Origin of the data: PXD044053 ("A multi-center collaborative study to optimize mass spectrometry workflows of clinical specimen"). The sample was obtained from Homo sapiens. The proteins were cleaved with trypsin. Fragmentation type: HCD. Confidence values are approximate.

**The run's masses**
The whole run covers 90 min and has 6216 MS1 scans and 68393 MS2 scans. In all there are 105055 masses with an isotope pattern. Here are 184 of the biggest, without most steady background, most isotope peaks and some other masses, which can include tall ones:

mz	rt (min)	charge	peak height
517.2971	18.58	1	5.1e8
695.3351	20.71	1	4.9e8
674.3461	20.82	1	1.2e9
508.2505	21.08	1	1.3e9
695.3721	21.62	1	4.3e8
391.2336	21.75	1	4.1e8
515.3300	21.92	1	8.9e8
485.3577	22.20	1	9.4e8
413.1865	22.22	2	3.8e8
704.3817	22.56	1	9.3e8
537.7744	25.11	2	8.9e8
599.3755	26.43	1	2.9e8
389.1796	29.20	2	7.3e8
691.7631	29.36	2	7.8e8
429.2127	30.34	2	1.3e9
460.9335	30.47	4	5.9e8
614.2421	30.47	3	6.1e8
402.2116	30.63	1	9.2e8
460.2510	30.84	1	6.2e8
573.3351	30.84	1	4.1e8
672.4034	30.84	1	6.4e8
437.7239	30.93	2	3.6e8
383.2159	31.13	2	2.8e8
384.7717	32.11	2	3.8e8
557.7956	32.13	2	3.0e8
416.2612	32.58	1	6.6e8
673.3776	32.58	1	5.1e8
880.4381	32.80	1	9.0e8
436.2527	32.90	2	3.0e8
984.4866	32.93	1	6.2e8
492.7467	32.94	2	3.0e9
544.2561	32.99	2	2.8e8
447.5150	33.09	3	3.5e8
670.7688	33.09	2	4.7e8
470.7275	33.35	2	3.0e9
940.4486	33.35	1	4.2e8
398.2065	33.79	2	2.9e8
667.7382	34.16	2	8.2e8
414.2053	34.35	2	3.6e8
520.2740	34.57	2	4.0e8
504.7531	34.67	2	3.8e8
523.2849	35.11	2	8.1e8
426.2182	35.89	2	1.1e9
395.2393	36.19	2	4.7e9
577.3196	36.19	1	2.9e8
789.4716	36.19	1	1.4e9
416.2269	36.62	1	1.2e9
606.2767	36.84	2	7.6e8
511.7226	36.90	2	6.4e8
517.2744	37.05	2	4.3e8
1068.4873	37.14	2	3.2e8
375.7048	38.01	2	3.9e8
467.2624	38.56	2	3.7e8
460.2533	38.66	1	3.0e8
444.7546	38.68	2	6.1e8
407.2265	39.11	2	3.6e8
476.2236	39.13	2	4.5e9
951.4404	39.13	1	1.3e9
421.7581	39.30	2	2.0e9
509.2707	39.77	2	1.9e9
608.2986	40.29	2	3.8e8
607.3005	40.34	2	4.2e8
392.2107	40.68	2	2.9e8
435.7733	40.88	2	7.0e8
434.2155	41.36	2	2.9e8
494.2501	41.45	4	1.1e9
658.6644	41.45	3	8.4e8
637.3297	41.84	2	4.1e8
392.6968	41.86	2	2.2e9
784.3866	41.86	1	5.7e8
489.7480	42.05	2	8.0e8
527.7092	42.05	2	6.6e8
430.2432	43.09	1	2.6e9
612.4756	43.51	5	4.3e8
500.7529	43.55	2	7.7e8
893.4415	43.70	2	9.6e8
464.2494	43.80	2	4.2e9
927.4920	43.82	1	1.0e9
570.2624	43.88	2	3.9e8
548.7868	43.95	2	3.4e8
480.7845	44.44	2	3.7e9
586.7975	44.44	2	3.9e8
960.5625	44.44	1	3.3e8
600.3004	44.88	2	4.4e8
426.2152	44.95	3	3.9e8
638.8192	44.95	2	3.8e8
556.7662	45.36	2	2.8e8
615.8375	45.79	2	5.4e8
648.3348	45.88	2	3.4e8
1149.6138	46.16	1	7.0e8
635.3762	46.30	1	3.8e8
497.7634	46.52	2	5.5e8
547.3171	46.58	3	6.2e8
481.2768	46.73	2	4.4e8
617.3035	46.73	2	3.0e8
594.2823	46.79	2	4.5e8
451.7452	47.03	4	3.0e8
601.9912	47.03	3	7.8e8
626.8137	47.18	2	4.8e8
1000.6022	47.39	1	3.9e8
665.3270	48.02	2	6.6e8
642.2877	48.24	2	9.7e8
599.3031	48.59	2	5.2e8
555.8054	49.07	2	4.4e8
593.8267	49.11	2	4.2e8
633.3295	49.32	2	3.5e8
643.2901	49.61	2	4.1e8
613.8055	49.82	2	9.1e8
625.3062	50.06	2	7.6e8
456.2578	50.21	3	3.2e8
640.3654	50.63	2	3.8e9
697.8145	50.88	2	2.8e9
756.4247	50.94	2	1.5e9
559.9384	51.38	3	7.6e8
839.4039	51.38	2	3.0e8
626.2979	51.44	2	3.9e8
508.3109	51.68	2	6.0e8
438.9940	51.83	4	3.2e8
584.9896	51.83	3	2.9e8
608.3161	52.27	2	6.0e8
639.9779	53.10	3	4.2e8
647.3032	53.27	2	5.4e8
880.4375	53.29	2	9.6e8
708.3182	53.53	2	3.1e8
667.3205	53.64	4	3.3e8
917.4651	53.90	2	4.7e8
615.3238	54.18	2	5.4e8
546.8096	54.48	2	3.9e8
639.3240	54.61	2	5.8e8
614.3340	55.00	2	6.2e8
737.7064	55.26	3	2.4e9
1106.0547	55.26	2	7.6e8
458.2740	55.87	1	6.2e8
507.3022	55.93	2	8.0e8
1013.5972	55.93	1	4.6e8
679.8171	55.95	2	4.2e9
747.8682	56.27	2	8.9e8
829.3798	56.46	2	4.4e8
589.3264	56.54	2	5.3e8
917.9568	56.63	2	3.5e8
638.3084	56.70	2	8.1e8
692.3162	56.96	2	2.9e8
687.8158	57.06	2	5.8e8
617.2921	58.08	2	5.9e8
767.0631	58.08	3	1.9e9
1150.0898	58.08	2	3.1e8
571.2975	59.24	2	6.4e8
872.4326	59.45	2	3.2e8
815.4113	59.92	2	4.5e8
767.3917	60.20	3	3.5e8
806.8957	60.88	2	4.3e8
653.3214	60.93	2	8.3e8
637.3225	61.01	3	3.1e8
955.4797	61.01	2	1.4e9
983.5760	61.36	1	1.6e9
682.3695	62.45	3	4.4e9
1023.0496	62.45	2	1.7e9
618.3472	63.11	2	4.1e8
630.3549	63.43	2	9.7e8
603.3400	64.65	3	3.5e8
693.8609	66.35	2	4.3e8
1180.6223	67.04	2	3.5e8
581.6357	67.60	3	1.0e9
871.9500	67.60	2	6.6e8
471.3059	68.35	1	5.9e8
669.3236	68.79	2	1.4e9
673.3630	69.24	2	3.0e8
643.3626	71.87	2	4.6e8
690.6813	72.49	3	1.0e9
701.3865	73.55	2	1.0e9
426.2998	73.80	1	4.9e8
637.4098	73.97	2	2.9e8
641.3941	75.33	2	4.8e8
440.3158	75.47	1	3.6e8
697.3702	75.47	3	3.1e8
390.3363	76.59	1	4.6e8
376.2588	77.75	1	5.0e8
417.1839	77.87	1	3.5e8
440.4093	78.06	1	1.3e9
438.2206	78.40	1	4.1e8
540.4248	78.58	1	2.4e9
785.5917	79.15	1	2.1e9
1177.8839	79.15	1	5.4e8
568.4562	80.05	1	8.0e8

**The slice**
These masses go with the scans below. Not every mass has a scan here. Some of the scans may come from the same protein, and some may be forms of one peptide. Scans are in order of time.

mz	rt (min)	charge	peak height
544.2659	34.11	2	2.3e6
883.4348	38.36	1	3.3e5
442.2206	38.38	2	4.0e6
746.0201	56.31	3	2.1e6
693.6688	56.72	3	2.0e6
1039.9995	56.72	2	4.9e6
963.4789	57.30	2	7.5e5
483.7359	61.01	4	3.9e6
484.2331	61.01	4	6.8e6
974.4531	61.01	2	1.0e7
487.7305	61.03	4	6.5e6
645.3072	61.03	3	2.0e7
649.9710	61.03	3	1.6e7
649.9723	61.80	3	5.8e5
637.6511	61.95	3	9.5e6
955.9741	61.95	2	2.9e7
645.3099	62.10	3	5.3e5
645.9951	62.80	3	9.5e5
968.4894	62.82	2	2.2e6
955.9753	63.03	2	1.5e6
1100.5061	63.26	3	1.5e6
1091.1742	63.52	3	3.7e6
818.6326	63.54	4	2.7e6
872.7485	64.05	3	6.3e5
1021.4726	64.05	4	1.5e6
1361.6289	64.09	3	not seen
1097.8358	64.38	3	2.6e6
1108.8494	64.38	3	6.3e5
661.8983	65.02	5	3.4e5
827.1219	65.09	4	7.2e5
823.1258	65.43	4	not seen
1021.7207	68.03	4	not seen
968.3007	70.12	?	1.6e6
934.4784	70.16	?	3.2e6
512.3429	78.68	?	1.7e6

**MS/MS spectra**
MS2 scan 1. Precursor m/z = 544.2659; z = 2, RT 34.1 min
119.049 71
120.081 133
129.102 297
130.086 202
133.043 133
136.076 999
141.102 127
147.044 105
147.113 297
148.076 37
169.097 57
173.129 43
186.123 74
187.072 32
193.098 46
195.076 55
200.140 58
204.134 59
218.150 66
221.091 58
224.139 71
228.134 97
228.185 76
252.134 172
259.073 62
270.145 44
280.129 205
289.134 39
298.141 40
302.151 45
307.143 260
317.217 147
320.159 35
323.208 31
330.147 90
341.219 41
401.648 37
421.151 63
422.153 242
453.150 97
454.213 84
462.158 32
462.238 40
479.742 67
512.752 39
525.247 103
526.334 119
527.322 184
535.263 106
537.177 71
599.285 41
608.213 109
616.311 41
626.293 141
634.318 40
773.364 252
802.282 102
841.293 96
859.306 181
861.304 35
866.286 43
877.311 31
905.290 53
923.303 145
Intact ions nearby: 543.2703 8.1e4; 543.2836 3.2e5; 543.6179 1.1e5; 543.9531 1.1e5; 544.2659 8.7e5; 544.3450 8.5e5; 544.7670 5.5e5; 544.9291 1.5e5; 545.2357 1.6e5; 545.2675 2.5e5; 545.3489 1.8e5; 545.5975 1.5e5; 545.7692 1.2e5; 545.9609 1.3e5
Peak identities:
m/z 120.081: immonium F
m/z 129.102: y1-H2O
m/z 130.086: y1-NH3
m/z 133.043: immonium C(cam)
m/z 147.113: y1
m/z 289.134: y2-H2O
m/z 298.141: b2-NH3
m/z 302.151: int(FTA-H2O)
m/z 307.143: y2
m/z 320.159: int(FTA)
m/z 454.213: y3
m/z 462.238: b3
m/z 479.742: y7++
m/z 525.247: y4
m/z 535.263: p-H2O++
m/z 616.311: b5-H2O
m/z 626.293: y5
m/z 634.318: b5
m/z 773.364: y6
Best hit: EK(+57.02)FTAFC(+57.02)K 0.65 or (+57.02)-EKFTAFC(+57.02)K 0.05 or something else 0.30
The fragments leave the site open.
From: Prostaglandin-H2 D-isomerase (PTGDS, P41222), if the peptide is right

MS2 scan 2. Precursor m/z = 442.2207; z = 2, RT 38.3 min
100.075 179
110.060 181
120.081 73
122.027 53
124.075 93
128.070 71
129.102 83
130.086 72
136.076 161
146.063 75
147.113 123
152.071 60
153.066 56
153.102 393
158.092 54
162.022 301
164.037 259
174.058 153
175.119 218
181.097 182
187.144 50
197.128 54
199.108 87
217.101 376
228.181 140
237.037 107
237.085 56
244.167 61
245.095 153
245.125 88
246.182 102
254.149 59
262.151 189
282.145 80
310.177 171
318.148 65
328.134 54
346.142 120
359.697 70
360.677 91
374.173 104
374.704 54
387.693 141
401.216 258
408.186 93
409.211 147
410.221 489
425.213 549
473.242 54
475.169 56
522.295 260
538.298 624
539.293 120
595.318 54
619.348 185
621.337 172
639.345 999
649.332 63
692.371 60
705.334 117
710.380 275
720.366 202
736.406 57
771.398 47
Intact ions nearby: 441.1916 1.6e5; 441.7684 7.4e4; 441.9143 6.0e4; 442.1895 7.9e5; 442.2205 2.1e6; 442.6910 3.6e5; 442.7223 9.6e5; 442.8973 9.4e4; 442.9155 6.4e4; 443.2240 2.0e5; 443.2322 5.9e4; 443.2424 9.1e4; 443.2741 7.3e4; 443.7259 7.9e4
Peak identities:
m/z 136.076: immonium Y
m/z 146.063: a1
m/z 158.092: y1-NH3
m/z 174.058: b1
m/z 175.119: y1
m/z 181.097: b2-CH4SO
m/z 217.101: a2
m/z 245.095: b2
m/z 245.125: y2-NH3
m/z 262.151: y2
m/z 282.145: b3-CH4SO
m/z 318.148: a3
m/z 328.134: b3-H2O
m/z 346.142: b3
m/z 408.186: y3-NH3
m/z 410.221: p-CH4SO++
m/z 425.213: y3
m/z 538.298: y4
m/z 621.337: y5-H2O
m/z 639.345: y5
m/z 692.371: y6-H2O
m/z 710.380: y6
Best hit: (+26.02)-M(+15.99)ATLYSR 0.90
From: Prostaglandin-H2 D-isomerase (PTGDS, P41222)

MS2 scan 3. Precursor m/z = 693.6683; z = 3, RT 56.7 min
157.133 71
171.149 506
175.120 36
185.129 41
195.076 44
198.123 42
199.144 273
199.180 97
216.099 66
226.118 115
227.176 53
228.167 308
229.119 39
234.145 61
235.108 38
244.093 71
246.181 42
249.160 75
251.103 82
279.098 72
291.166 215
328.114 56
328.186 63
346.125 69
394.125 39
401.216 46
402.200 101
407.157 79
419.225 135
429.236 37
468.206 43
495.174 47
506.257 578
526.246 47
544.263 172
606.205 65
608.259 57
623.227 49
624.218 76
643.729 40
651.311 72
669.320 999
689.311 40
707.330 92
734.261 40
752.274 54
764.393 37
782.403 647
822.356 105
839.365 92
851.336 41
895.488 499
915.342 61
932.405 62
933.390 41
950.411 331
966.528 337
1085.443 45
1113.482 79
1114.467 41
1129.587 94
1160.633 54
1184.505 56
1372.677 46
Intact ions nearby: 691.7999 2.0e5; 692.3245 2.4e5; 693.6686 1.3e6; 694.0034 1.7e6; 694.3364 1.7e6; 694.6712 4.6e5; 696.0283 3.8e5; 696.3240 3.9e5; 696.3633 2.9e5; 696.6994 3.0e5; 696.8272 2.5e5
Peak identities:
m/z 157.133: int(AL-CO)
m/z 171.149: a2
m/z 185.129: int(AL)
m/z 199.144: b2
m/z 199.180: int(LL-CO)
m/z 216.099: int(SQ)
m/z 227.176: int(LL)
m/z 229.119: int(VE)
m/z 234.145: y2
m/z 235.108: int(YA)
m/z 244.093: int(DQ)
m/z 251.103: int(YS)
m/z 279.098: int(DY)
m/z 291.166: y3
m/z 328.114: int(ETD-H2O)
m/z 328.186: b3
m/z 346.125: int(ETD)
m/z 394.125: int(DYD)
m/z 401.216: y4-H2O
m/z 402.200: y4-NH3
m/z 407.157: int(YDQ)
m/z 419.225: y4
m/z 429.236: b4
m/z 495.174: int(TDYD)
m/z 506.257: y5
m/z 526.246: b5-H2O
m/z 544.263: b5
m/z 651.311: y6-H2O
m/z 669.320: y6
m/z 689.311: b6-H2O
m/z 707.330: b6
m/z 764.393: y7-H2O
m/z 782.403: y7
m/z 822.356: b7
m/z 895.488: y8
m/z 932.405: b8-H2O
m/z 933.390: b8-NH3
m/z 950.411: b8
m/z 966.528: y9
m/z 1113.482: b9
m/z 1129.587: y10
m/z 1184.505: b10
m/z 1372.677: y12
Best hit: VVETDYDQYALLYSQGSK 0.99
From: Prostaglandin-H2 D-isomerase (PTGDS, P41222)

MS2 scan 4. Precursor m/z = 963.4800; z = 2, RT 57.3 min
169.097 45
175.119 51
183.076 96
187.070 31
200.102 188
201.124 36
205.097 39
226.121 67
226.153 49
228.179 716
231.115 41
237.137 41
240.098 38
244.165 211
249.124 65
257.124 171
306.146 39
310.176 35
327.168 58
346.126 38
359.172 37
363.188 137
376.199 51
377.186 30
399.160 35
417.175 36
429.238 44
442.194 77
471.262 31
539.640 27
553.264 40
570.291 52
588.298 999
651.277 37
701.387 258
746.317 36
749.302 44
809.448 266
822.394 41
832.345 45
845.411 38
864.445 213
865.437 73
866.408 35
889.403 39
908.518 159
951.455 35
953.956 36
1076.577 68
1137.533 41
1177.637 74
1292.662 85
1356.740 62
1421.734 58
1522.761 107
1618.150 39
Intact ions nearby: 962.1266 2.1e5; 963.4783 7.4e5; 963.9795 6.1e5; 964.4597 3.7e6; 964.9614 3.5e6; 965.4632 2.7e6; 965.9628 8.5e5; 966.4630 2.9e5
Peak identities: none
Best hit: not identified

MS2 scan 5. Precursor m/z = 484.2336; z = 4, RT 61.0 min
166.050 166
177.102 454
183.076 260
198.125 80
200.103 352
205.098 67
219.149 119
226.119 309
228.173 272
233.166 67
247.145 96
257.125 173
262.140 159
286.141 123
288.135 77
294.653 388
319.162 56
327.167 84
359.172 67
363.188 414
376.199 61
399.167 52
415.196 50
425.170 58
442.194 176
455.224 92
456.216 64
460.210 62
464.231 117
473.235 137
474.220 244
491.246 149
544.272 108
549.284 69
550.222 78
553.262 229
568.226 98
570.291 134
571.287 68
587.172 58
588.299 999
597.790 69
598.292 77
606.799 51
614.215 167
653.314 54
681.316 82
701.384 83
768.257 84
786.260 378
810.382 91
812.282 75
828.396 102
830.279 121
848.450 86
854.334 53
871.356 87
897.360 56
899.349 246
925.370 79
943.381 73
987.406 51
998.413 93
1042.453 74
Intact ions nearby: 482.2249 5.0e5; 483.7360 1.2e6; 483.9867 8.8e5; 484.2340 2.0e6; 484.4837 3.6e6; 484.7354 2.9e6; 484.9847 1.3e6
Peak identities:
m/z 177.102: int(GF-CO)
m/z 183.076: b2-NH3
m/z 198.125: int(PQ-CO)
m/z 200.103: b2
m/z 205.098: int(GF)
m/z 219.149: int(VF-CO)
m/z 226.119: int(PQ)
m/z 247.145: int(VF)
m/z 257.125: b3
m/z 262.140: y2
m/z 286.141: y5-NH3++
m/z 294.653: y5++
m/z 327.167: int(PQT)
m/z 363.188: y3
m/z 442.194: int(PQTD)
m/z 473.235: y4-H2O
m/z 474.220: y4-NH3
m/z 491.246: y4
m/z 570.291: y5-H2O
m/z 588.299: y5
m/z 701.384: y6
m/z 848.450: y7
m/z 987.406: b9
Best hit: AQGFTEDTIVFLPQTDK, carrying an aluminium ion in place of three protons (+23.958 Da) at an undetermined site 0.90
From: Prostaglandin-H2 D-isomerase (PTGDS, P41222)

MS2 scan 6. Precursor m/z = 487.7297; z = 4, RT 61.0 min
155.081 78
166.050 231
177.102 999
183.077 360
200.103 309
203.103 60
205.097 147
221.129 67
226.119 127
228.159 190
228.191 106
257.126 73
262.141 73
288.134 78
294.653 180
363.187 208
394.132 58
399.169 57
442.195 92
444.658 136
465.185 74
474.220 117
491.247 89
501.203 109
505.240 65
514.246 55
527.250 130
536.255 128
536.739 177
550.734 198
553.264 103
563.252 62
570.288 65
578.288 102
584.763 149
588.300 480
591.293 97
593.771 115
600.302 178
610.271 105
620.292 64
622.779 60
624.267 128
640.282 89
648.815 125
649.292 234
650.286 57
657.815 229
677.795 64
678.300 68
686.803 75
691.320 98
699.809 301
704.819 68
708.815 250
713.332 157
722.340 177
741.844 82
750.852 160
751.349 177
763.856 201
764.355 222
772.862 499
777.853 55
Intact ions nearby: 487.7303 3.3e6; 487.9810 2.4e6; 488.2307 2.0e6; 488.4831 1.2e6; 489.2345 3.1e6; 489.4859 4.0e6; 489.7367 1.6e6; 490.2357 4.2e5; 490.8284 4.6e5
Against scan 5, the neutral mass is about 13.98 Da heavier. Shared peaks include that scan's b2, b3, y2, y3, y4, y5 and y5++.
Peak identities:
m/z 183.077: b2-NH3
m/z 200.103: b2
m/z 257.126: b3
m/z 262.141: y2
m/z 294.653: y5++
m/z 363.187: y3
m/z 442.195: int(PQTD)
m/z 474.220: y4-NH3
m/z 491.247: y4
m/z 505.240: b5
m/z 570.288: y5-H2O
m/z 588.300: y5
m/z 648.815: y11-H2O++
m/z 657.815: y11++
m/z 713.332: y12-H2O++
m/z 722.340: y12++
m/z 763.856: y13-H2O++
m/z 764.355: y13-NH3++
m/z 772.862: y13++
Best hit: AQGFTEDTIVFLPQTDK with a calcium ion in place of two protons (+37.947 Da); the site is not settled 0.90
From: Prostaglandin-H2 D-isomerase (PTGDS, P41222)

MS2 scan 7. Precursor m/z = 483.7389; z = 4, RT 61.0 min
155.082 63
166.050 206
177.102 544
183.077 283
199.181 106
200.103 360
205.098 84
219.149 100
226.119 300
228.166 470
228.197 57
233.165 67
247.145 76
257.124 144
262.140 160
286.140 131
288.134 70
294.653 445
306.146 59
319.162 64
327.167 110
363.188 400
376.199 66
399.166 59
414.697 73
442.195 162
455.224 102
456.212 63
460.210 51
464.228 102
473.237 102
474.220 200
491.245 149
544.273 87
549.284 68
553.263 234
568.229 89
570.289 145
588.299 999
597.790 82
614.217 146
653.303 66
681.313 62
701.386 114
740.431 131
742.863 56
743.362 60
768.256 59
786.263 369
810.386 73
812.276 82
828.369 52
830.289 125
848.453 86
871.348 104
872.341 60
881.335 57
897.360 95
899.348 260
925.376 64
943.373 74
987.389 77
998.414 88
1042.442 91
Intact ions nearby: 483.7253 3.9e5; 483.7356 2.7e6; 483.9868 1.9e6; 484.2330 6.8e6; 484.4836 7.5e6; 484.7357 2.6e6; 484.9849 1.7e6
Against scan 5, this peptide measures about 1.98 Da lighter. Shared peaks include scan 5's b3, y2, y3, y4, y5, y5++, y6 and y7.
Peak identities:
m/z 183.077: b2-NH3
m/z 200.103: b2
m/z 257.124: b3
m/z 262.140: y2
m/z 286.140: y5-NH3++
m/z 288.134: int(GFT-H2O)
m/z 294.653: y5++
m/z 306.146: int(GFT)
m/z 327.167: int(PQT)
m/z 363.188: y3
m/z 442.195: int(PQTD)
m/z 473.237: y4-H2O
m/z 474.220: y4-NH3
m/z 491.245: y4
m/z 570.289: y5-H2O
m/z 588.299: y5
m/z 701.386: y6
m/z 848.453: y7
m/z 872.341: b8
Best hit: AQGFTEDTIVFLPQTDK, carrying a sodium ion in place of a proton (+21.982 Da) at an undetermined site 0.90
From: Prostaglandin-H2 D-isomerase (PTGDS, P41222)

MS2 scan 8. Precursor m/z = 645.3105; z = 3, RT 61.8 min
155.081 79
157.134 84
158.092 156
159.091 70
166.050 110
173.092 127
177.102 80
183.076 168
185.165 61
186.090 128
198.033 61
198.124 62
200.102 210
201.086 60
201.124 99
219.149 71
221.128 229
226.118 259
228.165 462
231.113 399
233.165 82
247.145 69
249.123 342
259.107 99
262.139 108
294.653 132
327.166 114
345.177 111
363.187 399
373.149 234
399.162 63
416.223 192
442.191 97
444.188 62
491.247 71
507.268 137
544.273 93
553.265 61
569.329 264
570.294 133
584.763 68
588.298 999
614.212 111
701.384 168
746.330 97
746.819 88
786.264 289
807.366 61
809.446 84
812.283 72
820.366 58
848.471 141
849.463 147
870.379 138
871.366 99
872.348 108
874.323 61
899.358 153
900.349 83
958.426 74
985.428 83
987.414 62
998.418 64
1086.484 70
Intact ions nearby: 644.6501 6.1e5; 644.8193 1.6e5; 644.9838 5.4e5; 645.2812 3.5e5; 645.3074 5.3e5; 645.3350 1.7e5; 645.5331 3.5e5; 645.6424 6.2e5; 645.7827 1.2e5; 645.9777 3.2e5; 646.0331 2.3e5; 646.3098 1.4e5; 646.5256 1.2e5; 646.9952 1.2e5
Same neutral mass as scan 5, at another charge. Shared peaks include that scan's b2, b9, y2, y3, y4, y5, y5++ and y6.
Peak identities:
m/z 173.092: y3-H2O++
m/z 183.076: b2-NH3
m/z 200.102: b2
m/z 262.139: y2
m/z 294.653: y5++
m/z 327.166: int(PQT)
m/z 345.177: y3-H2O
m/z 363.187: y3
m/z 416.223: y7-NH3++
m/z 442.191: int(PQTD)
m/z 491.247: y4
m/z 570.294: y5-H2O
m/z 588.298: y5
m/z 701.384: y6
m/z 874.323: b8
m/z 987.414: b9
m/z 1086.484: b10
Best hit: AQGFTEDTIVFLPQTDK plus an aluminium ion in place of three protons (+23.958 Da), site not determined 0.90
From: Prostaglandin-H2 D-isomerase (PTGDS, P41222)

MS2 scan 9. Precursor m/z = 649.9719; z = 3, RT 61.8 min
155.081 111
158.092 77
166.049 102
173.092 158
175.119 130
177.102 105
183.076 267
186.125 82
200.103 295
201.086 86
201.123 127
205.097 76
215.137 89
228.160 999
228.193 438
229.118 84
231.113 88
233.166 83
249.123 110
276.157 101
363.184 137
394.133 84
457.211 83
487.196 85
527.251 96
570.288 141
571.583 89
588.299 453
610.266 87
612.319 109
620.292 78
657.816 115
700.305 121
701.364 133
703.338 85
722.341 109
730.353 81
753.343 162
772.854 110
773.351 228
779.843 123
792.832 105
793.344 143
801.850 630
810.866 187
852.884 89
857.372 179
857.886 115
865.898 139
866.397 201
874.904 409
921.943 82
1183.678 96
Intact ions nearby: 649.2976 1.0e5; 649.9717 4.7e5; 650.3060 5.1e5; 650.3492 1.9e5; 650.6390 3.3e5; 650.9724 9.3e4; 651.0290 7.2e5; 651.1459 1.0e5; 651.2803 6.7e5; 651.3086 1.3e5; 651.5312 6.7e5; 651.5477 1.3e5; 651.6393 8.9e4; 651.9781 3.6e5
Peak identities:
m/z 173.092: y3-H2O++
m/z 183.076: b2-NH3
m/z 200.103: b2
m/z 363.184: y3
m/z 570.288: y5-H2O
m/z 588.299: y5
m/z 657.816: y11++
m/z 722.341: y12++
m/z 772.854: y13++
m/z 865.898: y15-H2O++
m/z 866.397: y15-NH3++
m/z 874.904: y15++
Best hit: AQGFTEDTIVFLPQTDK and a calcium ion in place of two protons (+37.947 Da), position not fixed by the fragments 0.40 or something else 0.60
From: Prostaglandin-H2 D-isomerase (PTGDS, P41222), if the peptide is right

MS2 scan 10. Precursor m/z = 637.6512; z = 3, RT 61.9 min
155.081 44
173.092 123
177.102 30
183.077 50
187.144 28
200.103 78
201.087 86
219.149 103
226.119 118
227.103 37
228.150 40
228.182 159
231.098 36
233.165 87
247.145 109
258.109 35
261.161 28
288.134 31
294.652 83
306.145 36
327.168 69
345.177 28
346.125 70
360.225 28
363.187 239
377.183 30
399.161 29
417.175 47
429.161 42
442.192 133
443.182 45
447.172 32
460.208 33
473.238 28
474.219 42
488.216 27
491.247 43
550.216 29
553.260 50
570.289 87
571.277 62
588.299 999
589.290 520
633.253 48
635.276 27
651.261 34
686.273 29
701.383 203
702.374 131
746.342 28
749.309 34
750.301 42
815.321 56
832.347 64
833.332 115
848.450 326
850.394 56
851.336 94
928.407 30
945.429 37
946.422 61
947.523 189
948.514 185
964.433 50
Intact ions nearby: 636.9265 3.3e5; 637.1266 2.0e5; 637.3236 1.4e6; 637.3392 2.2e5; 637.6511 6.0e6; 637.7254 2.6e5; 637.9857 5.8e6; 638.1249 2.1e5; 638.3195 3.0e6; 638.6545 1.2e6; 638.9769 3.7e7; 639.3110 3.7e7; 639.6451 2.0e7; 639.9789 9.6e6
Against scan 7, the neutral mass is about 20.99 Da lighter. Shared peaks include that scan's y3, y4, y5, y5++, y6 and y7. Shifted by that mass: scan 7's b8 to 851.336.
Peak identities:
m/z 173.092: a2
m/z 183.077: b2-H2O
m/z 201.087: b2
m/z 219.149: int(VF-CO)
m/z 226.119: int(PQ)
m/z 231.098: int(TE)
m/z 233.165: int(FL-CO)
m/z 247.145: int(VF)
m/z 258.109: b3
m/z 261.161: int(FL)
m/z 288.134: int(GFT-H2O)
m/z 294.652: y5++
m/z 306.145: int(GFT)
m/z 327.168: int(PQT)
m/z 345.177: y3-H2O
m/z 346.125: int(TED)
m/z 363.187: y3
m/z 442.192: int(PQTD)
m/z 447.172: int(TEDT)
m/z 473.238: y4-H2O
m/z 474.219: y4-NH3
m/z 488.216: b5-H2O
m/z 491.247: y4
m/z 570.289: y5-H2O
m/z 571.277: y5-NH3
m/z 588.299: y5
m/z 635.276: b6
m/z 701.383: y6
m/z 750.301: b7
m/z 833.332: b8-H2O
m/z 848.450: y7
m/z 851.336: b8
m/z 946.422: b9-H2O
m/z 947.523: y8
m/z 964.433: b9
Best hit: AQ(+0.98)GFTEDTIVFLPQTDK 0.90
From: Prostaglandin-H2 D-isomerase (PTGDS, P41222)

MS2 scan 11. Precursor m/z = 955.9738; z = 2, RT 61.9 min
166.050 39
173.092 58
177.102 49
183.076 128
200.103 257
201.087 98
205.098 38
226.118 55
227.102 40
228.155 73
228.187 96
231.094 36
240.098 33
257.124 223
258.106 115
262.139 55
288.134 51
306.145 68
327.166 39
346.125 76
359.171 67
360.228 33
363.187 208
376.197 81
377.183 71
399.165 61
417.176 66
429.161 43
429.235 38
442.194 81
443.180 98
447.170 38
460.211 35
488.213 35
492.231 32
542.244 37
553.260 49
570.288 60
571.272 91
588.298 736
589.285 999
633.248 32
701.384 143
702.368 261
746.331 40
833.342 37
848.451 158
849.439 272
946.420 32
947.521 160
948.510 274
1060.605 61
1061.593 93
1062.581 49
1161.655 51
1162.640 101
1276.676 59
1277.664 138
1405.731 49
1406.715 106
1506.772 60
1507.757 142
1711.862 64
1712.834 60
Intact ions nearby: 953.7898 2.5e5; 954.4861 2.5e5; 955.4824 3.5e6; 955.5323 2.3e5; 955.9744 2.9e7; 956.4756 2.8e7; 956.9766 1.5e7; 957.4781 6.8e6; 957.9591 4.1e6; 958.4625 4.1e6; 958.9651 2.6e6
Against scan 7, this peptide measures about 20.99 Da lighter. Shared peaks include scan 7's b2, b3, y2 and y3.
Peak identities:
m/z 177.102: int(GF-CO)
m/z 183.076: b2-NH3
m/z 200.103: b2
m/z 205.098: int(GF)
m/z 227.102: int(PQ(+0.98))
m/z 240.098: b3-NH3
m/z 257.124: b3
m/z 262.139: y2
m/z 288.134: int(GFT-H2O)
m/z 306.145: int(GFT)
m/z 346.125: int(TED)
m/z 360.228: int(IVF)
m/z 363.187: y3
m/z 429.235: int(DTIV)
m/z 443.180: int(PQ(+0.98)TD)
m/z 447.170: int(TEDT)
m/z 488.213: b5-NH3
m/z 492.231: y4
m/z 571.272: y5-H2O
m/z 589.285: y5
m/z 702.368: y6
m/z 833.342: b8-NH3
m/z 849.439: y7
m/z 946.420: b9-NH3
m/z 948.510: y8
m/z 1061.593: y9
m/z 1162.640: y10
m/z 1277.664: y11
m/z 1406.715: y12
m/z 1507.757: y13
m/z 1711.862: y15
Best hit: AQGFTEDTIVFLPQ(+0.98)TDK 0.75 or something else 0.25
From: Prostaglandin-H2 D-isomerase (PTGDS, P41222), if the peptide is right

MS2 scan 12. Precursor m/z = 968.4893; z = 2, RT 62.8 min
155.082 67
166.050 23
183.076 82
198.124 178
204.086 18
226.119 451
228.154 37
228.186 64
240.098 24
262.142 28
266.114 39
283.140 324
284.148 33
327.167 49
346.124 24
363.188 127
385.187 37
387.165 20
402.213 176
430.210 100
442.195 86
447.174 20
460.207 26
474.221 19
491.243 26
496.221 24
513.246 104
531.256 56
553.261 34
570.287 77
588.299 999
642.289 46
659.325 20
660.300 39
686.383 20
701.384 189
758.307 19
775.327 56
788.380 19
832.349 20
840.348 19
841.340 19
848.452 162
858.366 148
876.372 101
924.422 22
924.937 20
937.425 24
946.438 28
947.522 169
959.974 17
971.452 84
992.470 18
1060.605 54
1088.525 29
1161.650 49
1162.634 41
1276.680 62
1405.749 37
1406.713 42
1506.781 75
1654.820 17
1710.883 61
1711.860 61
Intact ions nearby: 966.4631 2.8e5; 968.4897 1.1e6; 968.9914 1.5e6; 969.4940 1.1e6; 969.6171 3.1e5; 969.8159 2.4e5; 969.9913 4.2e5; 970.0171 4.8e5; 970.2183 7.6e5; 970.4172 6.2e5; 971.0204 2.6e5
Relative to scan 8, the neutral mass is about 2.05 Da heavier. Recurring here: that scan's y2, y3, y4, y5 and y6. Moved by the same mass: that scan's b8 to 876.372, b10 to 1088.525.
Peak identities:
m/z 198.124: a2
m/z 226.119: b2
m/z 262.142: y2
m/z 266.114: b3-NH3
m/z 283.140: b3
m/z 327.167: int(PQT)
m/z 346.124: int(TED)
m/z 363.188: y3
m/z 402.213: a4
m/z 430.210: b4
m/z 442.195: int(PQTD)
m/z 447.174: int(TEDT)
m/z 474.221: y4-NH3
m/z 491.243: y4
m/z 513.246: b5-H2O
m/z 531.256: b5
m/z 570.287: y5-H2O
m/z 588.299: y5
m/z 642.289: b6-H2O
m/z 660.300: b6
m/z 701.384: y6
m/z 758.307: b7-NH3
m/z 775.327: b7
m/z 848.452: y7
m/z 858.366: b8-H2O
m/z 876.372: b8
m/z 947.522: y8
m/z 959.974: p-NH3++
m/z 971.452: b9-H2O
m/z 1060.605: y9
m/z 1088.525: b10
m/z 1161.650: y10
m/z 1276.680: y11
m/z 1506.781: y13
Best hit: (+26.02)-AQGFTEDTIVFLPQTDK 0.90
From: Prostaglandin-H2 D-isomerase (PTGDS, P41222)

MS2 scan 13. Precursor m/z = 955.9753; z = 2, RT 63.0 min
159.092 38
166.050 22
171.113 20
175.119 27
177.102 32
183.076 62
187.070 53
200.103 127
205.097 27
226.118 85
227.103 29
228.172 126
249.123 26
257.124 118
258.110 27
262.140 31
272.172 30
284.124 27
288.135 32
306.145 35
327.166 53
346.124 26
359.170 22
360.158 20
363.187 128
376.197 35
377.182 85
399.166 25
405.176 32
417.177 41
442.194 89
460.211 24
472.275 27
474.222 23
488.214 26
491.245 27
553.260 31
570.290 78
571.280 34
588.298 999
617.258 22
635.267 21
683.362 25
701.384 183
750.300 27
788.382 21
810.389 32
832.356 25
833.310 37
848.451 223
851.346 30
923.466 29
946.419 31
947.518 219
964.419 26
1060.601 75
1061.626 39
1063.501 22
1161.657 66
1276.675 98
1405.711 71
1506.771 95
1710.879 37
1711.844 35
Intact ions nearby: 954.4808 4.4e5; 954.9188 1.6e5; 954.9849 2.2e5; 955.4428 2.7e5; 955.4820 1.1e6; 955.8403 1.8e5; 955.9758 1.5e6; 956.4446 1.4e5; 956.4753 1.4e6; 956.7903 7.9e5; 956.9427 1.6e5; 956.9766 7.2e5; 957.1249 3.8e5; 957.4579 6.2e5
Peak identities: none
Best hit: no peptide assigned

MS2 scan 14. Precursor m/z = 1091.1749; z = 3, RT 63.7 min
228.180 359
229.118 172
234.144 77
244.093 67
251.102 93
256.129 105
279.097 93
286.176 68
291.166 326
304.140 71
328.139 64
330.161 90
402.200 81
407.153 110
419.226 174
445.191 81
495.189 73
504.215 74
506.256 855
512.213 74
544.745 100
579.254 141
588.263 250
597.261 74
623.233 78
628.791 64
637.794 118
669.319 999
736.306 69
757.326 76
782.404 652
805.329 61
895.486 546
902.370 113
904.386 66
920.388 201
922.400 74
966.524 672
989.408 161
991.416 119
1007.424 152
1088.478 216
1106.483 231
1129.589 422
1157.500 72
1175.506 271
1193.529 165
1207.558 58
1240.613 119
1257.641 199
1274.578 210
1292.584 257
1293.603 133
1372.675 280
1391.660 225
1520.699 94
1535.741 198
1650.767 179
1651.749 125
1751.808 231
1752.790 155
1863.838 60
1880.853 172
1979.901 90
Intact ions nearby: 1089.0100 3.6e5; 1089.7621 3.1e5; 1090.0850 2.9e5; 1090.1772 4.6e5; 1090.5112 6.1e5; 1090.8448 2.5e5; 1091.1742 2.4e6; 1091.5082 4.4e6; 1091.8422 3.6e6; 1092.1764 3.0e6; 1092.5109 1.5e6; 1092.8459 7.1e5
Compared with scan 3, the neutral mass is about 1192.52 Da heavier. The peaks in common include scan 3's y4, y5, y6, y7, y8, y9, y10 and y12. Shifted by that mass: scan 3's b2 to 1391.660 (b13 here), b3 to 1520.699 (b14 here).
Peak identities:
m/z 229.118: int(VE)
m/z 234.144: y2
m/z 244.093: int(DQ)
m/z 251.102: int(YS)
m/z 279.097: int(DY)
m/z 286.176: int(VSV)
m/z 291.166: y3
m/z 304.140: b3-H2O
m/z 328.139: int(HW(+3.99))
m/z 402.200: y4-NH3
m/z 407.153: int(YDQ)
m/z 419.226: y4
m/z 445.191: int(VETD)
m/z 504.215: b9++
m/z 506.256: y5
m/z 544.745: b10-H2O++
m/z 588.263: b11-H2O++
m/z 597.261: b11++
m/z 637.794: b12-H2O++
m/z 669.319: y6
m/z 757.326: b7
m/z 782.404: y7
m/z 895.486: y8
m/z 902.370: b8-H2O
m/z 920.388: b8
m/z 966.524: y9
m/z 989.408: b9-H2O
m/z 1007.424: b9
m/z 1088.478: b10-H2O
m/z 1106.483: b10
m/z 1129.589: y10
m/z 1175.506: b11-H2O
m/z 1193.529: b11
m/z 1240.613: y11-NH3
m/z 1257.641: y11
m/z 1274.578: b12-H2O
m/z 1292.584: b12
m/z 1372.675: y12
m/z 1391.660: b13
m/z 1520.699: b14
m/z 1535.741: y13
m/z 1650.767: y14
m/z 1751.808: y15
m/z 1863.838: y16-NH3
m/z 1880.853: y16
m/z 1979.901: y17
Best hit: SPHW(+3.99)GSTYSVSVVETDYDQYALLYSQGSK 0.85 or something else 0.15
From: Prostaglandin-H2 D-isomerase (PTGDS, P41222)

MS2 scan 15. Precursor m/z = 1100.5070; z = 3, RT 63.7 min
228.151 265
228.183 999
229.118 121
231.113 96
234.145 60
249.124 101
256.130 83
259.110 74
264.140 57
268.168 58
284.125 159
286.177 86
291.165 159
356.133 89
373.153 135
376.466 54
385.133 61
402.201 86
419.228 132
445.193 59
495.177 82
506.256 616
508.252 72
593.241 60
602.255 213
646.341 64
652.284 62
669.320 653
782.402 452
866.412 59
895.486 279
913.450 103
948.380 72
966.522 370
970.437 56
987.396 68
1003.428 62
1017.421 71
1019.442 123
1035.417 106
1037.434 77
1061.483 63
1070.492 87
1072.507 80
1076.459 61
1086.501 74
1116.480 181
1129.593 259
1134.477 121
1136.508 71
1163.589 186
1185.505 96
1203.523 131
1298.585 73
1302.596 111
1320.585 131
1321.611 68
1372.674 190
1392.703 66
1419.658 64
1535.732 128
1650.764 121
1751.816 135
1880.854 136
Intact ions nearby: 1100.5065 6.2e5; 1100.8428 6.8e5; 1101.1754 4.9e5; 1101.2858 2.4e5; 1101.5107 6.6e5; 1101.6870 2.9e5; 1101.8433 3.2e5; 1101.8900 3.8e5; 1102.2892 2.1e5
Against scan 14, the neutral mass is about 28.00 Da heavier. Shared peaks include that scan's y8, y9, y10, y12, y13, y14, y15 and y16. Moved by the same mass: scan 14's b8 to 948.380, b9 to 1035.417, b10 to 1134.477, b12 to 1320.585, b13 to 1419.658.
Peak identities:
m/z 229.118: int(VE)
m/z 234.145: y2
m/z 268.168: int(VSV-H2O)
m/z 286.177: int(VSV)
m/z 291.165: y3
m/z 356.133: int(HW(+31.99))
m/z 402.201: y4-NH3
m/z 419.228: y4
m/z 445.193: int(VETD)
m/z 506.256: y5
m/z 602.255: b11-H2O++
m/z 669.320: y6
m/z 782.402: y7
m/z 895.486: y8
m/z 948.380: b8
m/z 966.522: y9
m/z 1035.417: b9
m/z 1116.480: b10-H2O
m/z 1129.593: y10
m/z 1134.477: b10
m/z 1320.585: b12
m/z 1372.674: y12
m/z 1419.658: b13
m/z 1535.732: y13
m/z 1650.764: y14
m/z 1751.816: y15
m/z 1880.854: y16
Best hit: SPHW(+31.99)GSTYSVSVVETDYDQYALLYSQGSK 0.55 or something else 0.45
From: Prostaglandin-H2 D-isomerase (PTGDS, P41222), if the peptide is right

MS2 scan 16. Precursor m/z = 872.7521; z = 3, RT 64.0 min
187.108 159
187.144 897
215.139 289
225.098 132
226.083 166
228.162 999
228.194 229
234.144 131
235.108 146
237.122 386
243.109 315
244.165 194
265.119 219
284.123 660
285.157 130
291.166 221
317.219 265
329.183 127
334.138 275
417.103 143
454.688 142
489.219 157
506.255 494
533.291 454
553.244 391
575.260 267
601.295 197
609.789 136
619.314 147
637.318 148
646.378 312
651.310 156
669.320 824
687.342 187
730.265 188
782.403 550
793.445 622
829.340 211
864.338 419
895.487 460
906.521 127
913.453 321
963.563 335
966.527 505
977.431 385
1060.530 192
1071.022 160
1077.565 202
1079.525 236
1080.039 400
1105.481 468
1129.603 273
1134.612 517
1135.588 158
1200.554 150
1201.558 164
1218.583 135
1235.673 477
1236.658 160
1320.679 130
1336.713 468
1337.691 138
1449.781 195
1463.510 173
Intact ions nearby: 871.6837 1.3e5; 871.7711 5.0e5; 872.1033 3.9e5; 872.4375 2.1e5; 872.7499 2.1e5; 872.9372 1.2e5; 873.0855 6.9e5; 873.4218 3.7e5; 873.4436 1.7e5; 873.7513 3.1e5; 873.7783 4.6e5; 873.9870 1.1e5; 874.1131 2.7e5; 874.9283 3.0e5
Relative to scan 3, the neutral mass is about 537.25 Da heavier. The peaks in common include scan 3's y2, y3, y5, y6, y7, y8 and y9.
Peak identities:
m/z 234.144: y2
m/z 237.122: a2
m/z 265.119: b2
m/z 291.166: y3
m/z 334.138: b3-H2O
m/z 506.255: y5
m/z 619.314: b6-H2O
m/z 637.318: b6
m/z 651.310: y6-H2O
m/z 669.320: y6
m/z 782.403: y7
m/z 895.487: y8
m/z 966.527: y9
Best hit: TYSVSVVETDYDQYALLYSQGSK 0.90
From: Prostaglandin-H2 D-isomerase (PTGDS, P41222)

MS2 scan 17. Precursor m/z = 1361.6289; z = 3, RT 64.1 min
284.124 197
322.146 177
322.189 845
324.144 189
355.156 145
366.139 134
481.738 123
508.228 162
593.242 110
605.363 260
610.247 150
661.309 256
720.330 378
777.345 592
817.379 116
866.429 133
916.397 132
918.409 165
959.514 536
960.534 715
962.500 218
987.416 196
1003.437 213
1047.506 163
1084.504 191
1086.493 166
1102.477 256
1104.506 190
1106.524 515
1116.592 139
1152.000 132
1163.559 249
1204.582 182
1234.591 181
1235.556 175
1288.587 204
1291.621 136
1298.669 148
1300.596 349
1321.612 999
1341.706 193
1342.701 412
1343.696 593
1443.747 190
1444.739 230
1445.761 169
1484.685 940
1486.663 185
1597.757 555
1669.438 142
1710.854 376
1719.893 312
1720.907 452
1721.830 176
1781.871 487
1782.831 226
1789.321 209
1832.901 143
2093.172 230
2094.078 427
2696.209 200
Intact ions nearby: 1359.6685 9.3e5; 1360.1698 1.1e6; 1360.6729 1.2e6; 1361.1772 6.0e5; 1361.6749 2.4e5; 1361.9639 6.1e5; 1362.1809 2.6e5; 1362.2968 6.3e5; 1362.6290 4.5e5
Peak identities:
m/z 284.124: int(PGE)
m/z 322.146: b3
m/z 322.189: y2
m/z 324.144: int(HW)
m/z 481.738: y8++
m/z 508.228: b4
m/z 661.309: y12++
m/z 720.330: y6
m/z 777.345: y7
m/z 916.397: b8
m/z 1003.437: b9
m/z 1084.504: b10-H2O
m/z 1102.477: b10
m/z 1106.524: y10
m/z 1234.591: y11
m/z 1288.587: b12
m/z 1321.612: y12
m/z 1484.685: y13
m/z 1597.757: y14
m/z 1710.854: y15
m/z 1721.830: b31-H2O++
m/z 1781.871: y16
m/z 2696.209: y23
Best hit: SPHWGSTYSVSVVETDYDQYALLYSQGSK(+57.02)GPGEDFR 0.85 or something else 0.15
From: Prostaglandin-H2 D-isomerase (PTGDS, P41222)

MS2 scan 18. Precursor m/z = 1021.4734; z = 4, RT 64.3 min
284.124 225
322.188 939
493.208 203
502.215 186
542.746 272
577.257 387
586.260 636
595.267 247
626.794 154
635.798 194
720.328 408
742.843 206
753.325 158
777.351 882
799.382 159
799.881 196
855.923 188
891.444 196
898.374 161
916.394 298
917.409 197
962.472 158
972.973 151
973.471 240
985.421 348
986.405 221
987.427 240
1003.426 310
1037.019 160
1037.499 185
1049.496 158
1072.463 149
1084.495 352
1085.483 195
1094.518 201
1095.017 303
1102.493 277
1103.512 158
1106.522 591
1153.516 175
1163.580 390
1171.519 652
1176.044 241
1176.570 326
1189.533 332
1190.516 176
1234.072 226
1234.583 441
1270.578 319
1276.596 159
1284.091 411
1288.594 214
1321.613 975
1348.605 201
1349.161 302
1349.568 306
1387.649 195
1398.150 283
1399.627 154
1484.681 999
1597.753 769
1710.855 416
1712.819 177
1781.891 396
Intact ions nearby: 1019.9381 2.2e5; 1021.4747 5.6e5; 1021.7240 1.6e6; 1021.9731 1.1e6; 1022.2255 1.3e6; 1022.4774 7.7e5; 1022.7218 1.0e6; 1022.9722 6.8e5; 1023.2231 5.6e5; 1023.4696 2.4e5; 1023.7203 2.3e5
Same neutral mass as scan 17, in a different charge state and at about the same time. The peaks in common include that scan's y7, y10, y11, y12, y13, y14, y15 and y16.
Peak identities:
m/z 284.124: int(PGE)
m/z 322.188: y2
m/z 493.208: b9-H2O++
m/z 502.215: b9++
m/z 542.746: b10-H2O++
m/z 586.260: b11-H2O++
m/z 595.267: b11++
m/z 635.798: b12-H2O++
m/z 720.328: y6
m/z 742.843: y13++
m/z 753.325: b7
m/z 777.351: y7
m/z 799.382: y14++
m/z 799.881: y14++ 13C
m/z 855.923: y15++
m/z 891.444: y16++
m/z 898.374: b8-H2O
m/z 916.394: b8
m/z 962.472: y8
m/z 972.973: y17++
m/z 973.471: y17++ 13C
m/z 985.421: b9-H2O
m/z 1003.426: b9
m/z 1037.019: y18++
m/z 1049.496: y9
m/z 1084.495: b10-H2O
m/z 1094.518: y19++
m/z 1095.017: y19++ 13C
m/z 1102.493: b10
m/z 1106.522: y10
m/z 1171.519: b11-H2O
m/z 1176.044: y20++
m/z 1189.533: b11
m/z 1234.583: y11
m/z 1270.578: b12-H2O
m/z 1284.091: y22++
m/z 1288.594: b12
m/z 1321.613: y12
m/z 1348.605: y23++
m/z 1387.649: b13
m/z 1398.150: y24++
m/z 1484.681: y13
m/z 1597.753: y14
m/z 1710.855: y15
m/z 1781.891: y16
Best hit: SPHWGSTYSVSVVETDYDQYALLYSQGSK(+57.02)GPGEDFR 0.90
From: Prostaglandin-H2 D-isomerase (PTGDS, P41222)

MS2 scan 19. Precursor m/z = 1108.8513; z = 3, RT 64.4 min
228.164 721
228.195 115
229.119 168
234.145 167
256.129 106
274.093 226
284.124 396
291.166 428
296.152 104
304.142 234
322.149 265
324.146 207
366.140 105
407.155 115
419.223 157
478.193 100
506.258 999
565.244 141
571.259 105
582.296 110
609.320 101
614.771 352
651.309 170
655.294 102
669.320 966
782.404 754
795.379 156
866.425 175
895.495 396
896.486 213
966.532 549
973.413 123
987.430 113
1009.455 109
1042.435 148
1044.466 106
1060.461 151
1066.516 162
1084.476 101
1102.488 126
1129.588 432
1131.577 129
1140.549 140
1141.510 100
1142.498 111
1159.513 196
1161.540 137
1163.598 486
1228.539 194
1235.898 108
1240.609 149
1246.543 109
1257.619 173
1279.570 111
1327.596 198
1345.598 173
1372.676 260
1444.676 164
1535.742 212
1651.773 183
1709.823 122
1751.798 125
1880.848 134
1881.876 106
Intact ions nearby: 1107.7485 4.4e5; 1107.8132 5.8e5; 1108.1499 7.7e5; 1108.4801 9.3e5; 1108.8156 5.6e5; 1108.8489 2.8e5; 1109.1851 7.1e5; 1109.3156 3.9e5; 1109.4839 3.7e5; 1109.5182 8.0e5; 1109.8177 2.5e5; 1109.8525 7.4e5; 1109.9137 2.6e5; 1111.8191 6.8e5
Peak identities:
m/z 229.119: int(VE)
m/z 234.145: y2
m/z 291.166: y3
m/z 407.155: int(YDQ)
m/z 419.223: y4
m/z 478.193: int(DQYA)
m/z 506.258: y5
m/z 565.244: b4
m/z 571.259: b10-H2O++
m/z 614.771: b11-H2O++
m/z 651.309: y6-H2O
m/z 669.320: y6
m/z 782.404: y7
m/z 895.495: y8
m/z 966.532: y9
m/z 973.413: b8
m/z 1042.435: b9-H2O
m/z 1060.461: b9
m/z 1129.588: y10
m/z 1141.510: b10-H2O
m/z 1159.513: b10
m/z 1228.539: b11-H2O
m/z 1240.609: y11-NH3
m/z 1246.543: b11
m/z 1327.596: b12-H2O
m/z 1345.598: b12
m/z 1372.676: y12
m/z 1444.676: b13
m/z 1535.742: y13
m/z 1751.798: y15
m/z 1880.848: y16
Best hit: SPH(+57.02)WGSTYSVSVVETDYDQYALLYSQGSK 0.25 or something else 0.75
From: Prostaglandin-H2 D-isomerase (PTGDS, P41222), if the peptide is right

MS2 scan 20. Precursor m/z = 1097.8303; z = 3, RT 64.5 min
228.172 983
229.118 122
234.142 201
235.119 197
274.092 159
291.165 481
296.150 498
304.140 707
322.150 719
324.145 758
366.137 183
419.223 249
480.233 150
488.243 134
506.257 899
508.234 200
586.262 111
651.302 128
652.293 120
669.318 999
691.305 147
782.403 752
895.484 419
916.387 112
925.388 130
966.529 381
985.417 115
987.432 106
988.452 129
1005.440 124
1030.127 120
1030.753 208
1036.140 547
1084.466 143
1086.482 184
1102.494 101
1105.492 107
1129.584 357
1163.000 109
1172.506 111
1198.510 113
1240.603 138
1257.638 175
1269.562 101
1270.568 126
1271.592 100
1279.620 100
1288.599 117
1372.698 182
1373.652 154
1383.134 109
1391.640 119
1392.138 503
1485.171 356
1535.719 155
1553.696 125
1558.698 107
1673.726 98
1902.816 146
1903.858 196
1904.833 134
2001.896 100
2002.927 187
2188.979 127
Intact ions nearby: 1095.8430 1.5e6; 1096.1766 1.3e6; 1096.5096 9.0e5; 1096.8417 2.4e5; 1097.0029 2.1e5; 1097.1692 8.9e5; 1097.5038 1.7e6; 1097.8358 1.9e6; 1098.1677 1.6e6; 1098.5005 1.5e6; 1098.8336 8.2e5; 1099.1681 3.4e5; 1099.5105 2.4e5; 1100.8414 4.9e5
Compared with scan 14, this peptide measures about 19.97 Da heavier. The peaks in common include scan 14's y6, y7, y8, y9, y10, y11, y12 and y13.
Peak identities:
m/z 234.142: y2
m/z 235.119: int(PH)
m/z 291.165: y3
m/z 296.150: int(HW-CO)
m/z 304.140: b3-H2O
m/z 322.150: b3
m/z 324.145: int(HW)
m/z 419.223: y4
m/z 480.233: a4
m/z 488.243: y5-H2O
m/z 506.257: y5
m/z 508.234: b4
m/z 586.262: b11-H2O++
m/z 651.302: y6-H2O
m/z 652.293: b6
m/z 669.318: y6
m/z 782.403: y7
m/z 895.484: y8
m/z 916.387: b8
m/z 966.529: y9
m/z 985.417: b9-H2O
m/z 1084.466: b10-H2O
m/z 1086.482: y19-H2O++
m/z 1102.494: b10
m/z 1129.584: y10
m/z 1240.603: y11-NH3
m/z 1257.638: y11
m/z 1270.568: b12-H2O
m/z 1288.599: b12
m/z 1372.698: y12
m/z 1535.719: y13
m/z 1904.833: y16
Best hit: SPHWGSTYSVSVVETDYDQYALLYSQGSK and an aluminium ion in place of three protons (+23.958 Da), position not fixed by the fragments 0.90
From: Prostaglandin-H2 D-isomerase (PTGDS, P41222)

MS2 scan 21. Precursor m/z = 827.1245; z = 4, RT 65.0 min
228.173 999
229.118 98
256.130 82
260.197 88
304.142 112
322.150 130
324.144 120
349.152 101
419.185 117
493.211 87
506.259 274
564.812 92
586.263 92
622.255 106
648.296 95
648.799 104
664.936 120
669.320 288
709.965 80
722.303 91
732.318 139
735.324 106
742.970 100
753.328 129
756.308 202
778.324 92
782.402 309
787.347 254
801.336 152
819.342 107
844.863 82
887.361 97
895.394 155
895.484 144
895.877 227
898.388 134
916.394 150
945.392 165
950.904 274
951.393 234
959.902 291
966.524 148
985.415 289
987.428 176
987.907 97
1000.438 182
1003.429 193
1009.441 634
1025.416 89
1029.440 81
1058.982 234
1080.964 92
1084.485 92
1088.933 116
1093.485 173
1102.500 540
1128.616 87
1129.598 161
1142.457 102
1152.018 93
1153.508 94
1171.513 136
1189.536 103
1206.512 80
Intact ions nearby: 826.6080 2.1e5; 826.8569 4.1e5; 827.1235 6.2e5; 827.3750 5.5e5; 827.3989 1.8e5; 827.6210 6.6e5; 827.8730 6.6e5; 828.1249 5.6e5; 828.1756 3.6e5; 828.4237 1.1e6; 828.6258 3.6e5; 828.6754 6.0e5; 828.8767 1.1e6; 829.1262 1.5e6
Against scan 20, the neutral mass is about 14.00 Da heavier. Recurring here: scan 20's b8, b10, y5, y6, y7, y8, y9 and y10.
Peak identities:
m/z 229.118: int(VE)
m/z 304.142: b3-H2O
m/z 322.150: b3
m/z 324.144: int(HW)
m/z 493.211: b9-H2O++
m/z 506.259: y5
m/z 586.263: b11-H2O++
m/z 669.320: y6
m/z 735.324: b7-H2O
m/z 753.328: b7
m/z 782.402: y7
m/z 787.347: y13++
m/z 844.863: y14++
m/z 895.394: y15++
m/z 895.484: y8
m/z 898.388: b8-H2O
m/z 916.394: b8
m/z 950.904: y16-H2O++
m/z 951.393: y16-NH3++
m/z 959.902: y16++
m/z 966.524: y9
m/z 985.415: b9-H2O
m/z 1000.438: y17-H2O++
m/z 1003.429: b9
m/z 1009.441: y17++
m/z 1058.982: y18++
m/z 1084.485: b10-H2O
m/z 1088.933: b19++
m/z 1093.485: y19-H2O++
m/z 1102.500: b10
m/z 1129.598: y10
m/z 1152.018: y20++
m/z 1171.513: b11-H2O
m/z 1189.536: b11
Best hit: SPHWGSTYSVSVVETDYDQYALLYSQGSK with a potassium ion in place of a proton (+37.956 Da) (unlocalised) 0.90
From: Prostaglandin-H2 D-isomerase (PTGDS, P41222)

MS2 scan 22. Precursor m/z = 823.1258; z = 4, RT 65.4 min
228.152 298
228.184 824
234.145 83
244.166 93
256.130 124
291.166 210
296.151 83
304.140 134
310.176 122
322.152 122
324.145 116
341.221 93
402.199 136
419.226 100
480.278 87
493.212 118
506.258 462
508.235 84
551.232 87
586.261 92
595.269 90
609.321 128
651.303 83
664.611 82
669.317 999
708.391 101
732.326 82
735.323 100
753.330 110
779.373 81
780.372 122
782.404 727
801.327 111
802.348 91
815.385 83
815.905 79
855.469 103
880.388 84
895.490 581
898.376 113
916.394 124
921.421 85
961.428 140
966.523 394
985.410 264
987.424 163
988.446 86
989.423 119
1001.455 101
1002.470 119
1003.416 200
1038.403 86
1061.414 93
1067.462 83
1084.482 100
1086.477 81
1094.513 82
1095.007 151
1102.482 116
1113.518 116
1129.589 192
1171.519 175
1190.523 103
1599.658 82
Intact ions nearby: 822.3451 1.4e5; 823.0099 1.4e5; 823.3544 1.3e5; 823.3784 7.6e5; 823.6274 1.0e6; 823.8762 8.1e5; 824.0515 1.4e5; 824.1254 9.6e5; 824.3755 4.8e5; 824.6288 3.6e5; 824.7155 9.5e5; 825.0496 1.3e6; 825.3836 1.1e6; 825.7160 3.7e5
Compared with scan 20, this peptide measures about 1.99 Da lighter. Shared peaks include that scan's y3, y4, y5, y6, y7, y8, y9 and y10.
Peak identities:
m/z 234.145: y2
m/z 291.166: y3
m/z 296.151: int(HW-CO)
m/z 304.140: b3-H2O
m/z 322.152: b3
m/z 324.145: int(HW)
m/z 402.199: y4-NH3
m/z 419.226: y4
m/z 493.212: b9-H2O++
m/z 506.258: y5
m/z 508.235: b4
m/z 586.261: b11-H2O++
m/z 595.269: b11++
m/z 651.303: y6-H2O
m/z 669.317: y6
m/z 735.323: b7-H2O
m/z 753.330: b7
m/z 779.373: y13++
m/z 782.404: y7
m/z 895.490: y8
m/z 898.376: b8-H2O
m/z 916.394: b8
m/z 966.523: y9
m/z 985.410: b9-H2O
m/z 1001.455: y17++
m/z 1003.416: b9
m/z 1084.482: b10-H2O
m/z 1094.513: y19++
m/z 1095.007: y19++ 13C
m/z 1102.482: b10
m/z 1129.589: y10
m/z 1171.519: b11-H2O
Best hit: SPHWGSTYSVSVVETDYDQYALLYSQGSK with a sodium ion in place of a proton (+21.982 Da) (unlocalised) 0.90
From: Prostaglandin-H2 D-isomerase (PTGDS, P41222)

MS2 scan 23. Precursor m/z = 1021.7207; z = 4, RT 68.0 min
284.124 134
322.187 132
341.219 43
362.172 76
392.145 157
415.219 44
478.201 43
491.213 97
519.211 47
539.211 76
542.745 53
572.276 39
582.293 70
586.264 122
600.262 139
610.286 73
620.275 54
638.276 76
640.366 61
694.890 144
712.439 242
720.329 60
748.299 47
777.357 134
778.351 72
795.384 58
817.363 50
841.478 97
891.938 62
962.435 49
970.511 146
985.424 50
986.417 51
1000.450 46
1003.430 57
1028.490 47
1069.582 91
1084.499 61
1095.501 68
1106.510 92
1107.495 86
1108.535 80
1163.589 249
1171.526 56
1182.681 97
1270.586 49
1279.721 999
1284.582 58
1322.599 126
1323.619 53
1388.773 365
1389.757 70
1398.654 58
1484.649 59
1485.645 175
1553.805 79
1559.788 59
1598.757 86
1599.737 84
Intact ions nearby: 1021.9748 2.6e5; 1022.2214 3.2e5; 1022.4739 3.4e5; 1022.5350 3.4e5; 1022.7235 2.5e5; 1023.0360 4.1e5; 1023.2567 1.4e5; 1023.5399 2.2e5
Peak identities:
m/z 284.124: int(PGE)
m/z 322.187: y2
m/z 392.145: int(EDF)
m/z 415.219: int(SVVE)
m/z 542.745: b10-H2O++
m/z 586.264: b11-H2O++
m/z 720.329: y6
m/z 777.357: y7
m/z 891.938: y16++
m/z 985.424: b9-H2O
m/z 1003.430: b9
m/z 1028.490: y18-H2O++
m/z 1084.499: b10-H2O
m/z 1107.495: y10
m/z 1171.526: b11-H2O
m/z 1270.586: b12-H2O
m/z 1284.582: y22++
m/z 1322.599: y12
m/z 1398.654: y24++
m/z 1485.645: y13
m/z 1598.757: y14
m/z 1599.737: b15-H2O
Best hit: SPHWGSTYSVSVVETDYDQYALLYSQGSK(+58.01)GPGEDFR 0.40 or something else 0.60
From: Prostaglandin-H2 D-isomerase (PTGDS, P41222), if the peptide is right

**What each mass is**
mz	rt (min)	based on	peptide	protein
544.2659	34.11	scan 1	EK(+57.02)FTAFC(+57.02)K (uncertain)	PTGDS, if the peptide is right
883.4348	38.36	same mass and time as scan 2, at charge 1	(+26.02)-M(+15.99)ATLYSR	PTGDS
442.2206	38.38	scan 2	(+26.02)-M(+15.99)ATLYSR	PTGDS
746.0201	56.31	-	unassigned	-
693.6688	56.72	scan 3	VVETDYDQYALLYSQGSK	PTGDS
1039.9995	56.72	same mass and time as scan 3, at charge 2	VVETDYDQYALLYSQGSK	PTGDS
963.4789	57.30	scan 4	unassigned	-
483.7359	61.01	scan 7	AQGFTEDTIVFLPQTDK with a sodium ion in place of a proton (+21.982 Da); the site is not settled	PTGDS
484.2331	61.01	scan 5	AQGFTEDTIVFLPQTDK + an aluminium ion in place of three protons (+23.958 Da) (site open)	PTGDS
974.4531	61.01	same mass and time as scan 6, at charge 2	AQGFTEDTIVFLPQTDK, carrying a calcium ion in place of two protons (+37.947 Da) at an undetermined site	PTGDS
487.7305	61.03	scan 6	AQGFTEDTIVFLPQTDK, carrying a calcium ion in place of two protons (+37.947 Da) at an undetermined site	PTGDS
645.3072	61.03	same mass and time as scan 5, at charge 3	AQGFTEDTIVFLPQTDK, carrying an aluminium ion in place of three protons (+23.958 Da) at an undetermined site	PTGDS
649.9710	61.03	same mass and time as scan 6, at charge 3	AQGFTEDTIVFLPQTDK with a calcium ion in place of two protons (+37.947 Da); the site is not settled	PTGDS
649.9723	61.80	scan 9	AQGFTEDTIVFLPQTDK plus a calcium ion in place of two protons (+37.947 Da), site not determined (only a guess)	PTGDS, if the peptide is right
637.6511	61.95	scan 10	AQ(+0.98)GFTEDTIVFLPQTDK	PTGDS
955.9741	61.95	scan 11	AQGFTEDTIVFLPQ(+0.98)TDK (uncertain)	PTGDS, if the peptide is right
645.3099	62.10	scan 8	AQGFTEDTIVFLPQTDK + an aluminium ion in place of three protons (+23.958 Da) (site open)	PTGDS
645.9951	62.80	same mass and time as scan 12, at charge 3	(+26.02)-AQGFTEDTIVFLPQTDK	PTGDS
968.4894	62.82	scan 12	(+26.02)-AQGFTEDTIVFLPQTDK	PTGDS
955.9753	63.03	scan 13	unassigned	-
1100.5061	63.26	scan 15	SPHW(+31.99)GSTYSVSVVETDYDQYALLYSQGSK (uncertain)	PTGDS, if the peptide is right
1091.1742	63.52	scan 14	SPHW(+3.99)GSTYSVSVVETDYDQYALLYSQGSK	PTGDS
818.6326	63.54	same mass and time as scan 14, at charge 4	SPHW(+3.99)GSTYSVSVVETDYDQYALLYSQGSK	PTGDS
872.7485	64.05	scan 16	TYSVSVVETDYDQYALLYSQGSK	PTGDS
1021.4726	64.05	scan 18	SPHWGSTYSVSVVETDYDQYALLYSQGSK(+57.02)GPGEDFR	PTGDS
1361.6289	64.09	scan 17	SPHWGSTYSVSVVETDYDQYALLYSQGSK(+57.02)GPGEDFR	PTGDS
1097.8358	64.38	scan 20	SPHWGSTYSVSVVETDYDQYALLYSQGSK, carrying an aluminium ion in place of three protons (+23.958 Da) at an undetermined site	PTGDS
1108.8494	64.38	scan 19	SPH(+57.02)WGSTYSVSVVETDYDQYALLYSQGSK (only a guess)	PTGDS, if the peptide is right
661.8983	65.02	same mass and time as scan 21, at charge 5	SPHWGSTYSVSVVETDYDQYALLYSQGSK and a potassium ion in place of a proton (+37.956 Da), position not fixed by the fragments	PTGDS
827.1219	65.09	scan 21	SPHWGSTYSVSVVETDYDQYALLYSQGSK + a potassium ion in place of a proton (+37.956 Da) (site open)	PTGDS
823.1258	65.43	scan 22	SPHWGSTYSVSVVETDYDQYALLYSQGSK with a sodium ion in place of a proton (+21.982 Da); the site is not settled	PTGDS
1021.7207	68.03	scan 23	SPHWGSTYSVSVVETDYDQYALLYSQGSK(+58.01)GPGEDFR (only a guess)	PTGDS, if the peptide is right
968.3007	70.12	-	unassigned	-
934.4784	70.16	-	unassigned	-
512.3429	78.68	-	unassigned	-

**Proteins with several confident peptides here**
- Scans 2, 3, 5, 6, 7, 8, 10, 12, 14, 16, 17, 18, 20, 21 and 22: 6 peptides of Prostaglandin-H2 D-isomerase (PTGDS, P41222). These scans cover residues 109-151 and 169-185 of its 190 residues. Scans 1, 9, 11, 15, 19 and 23 may belong here too.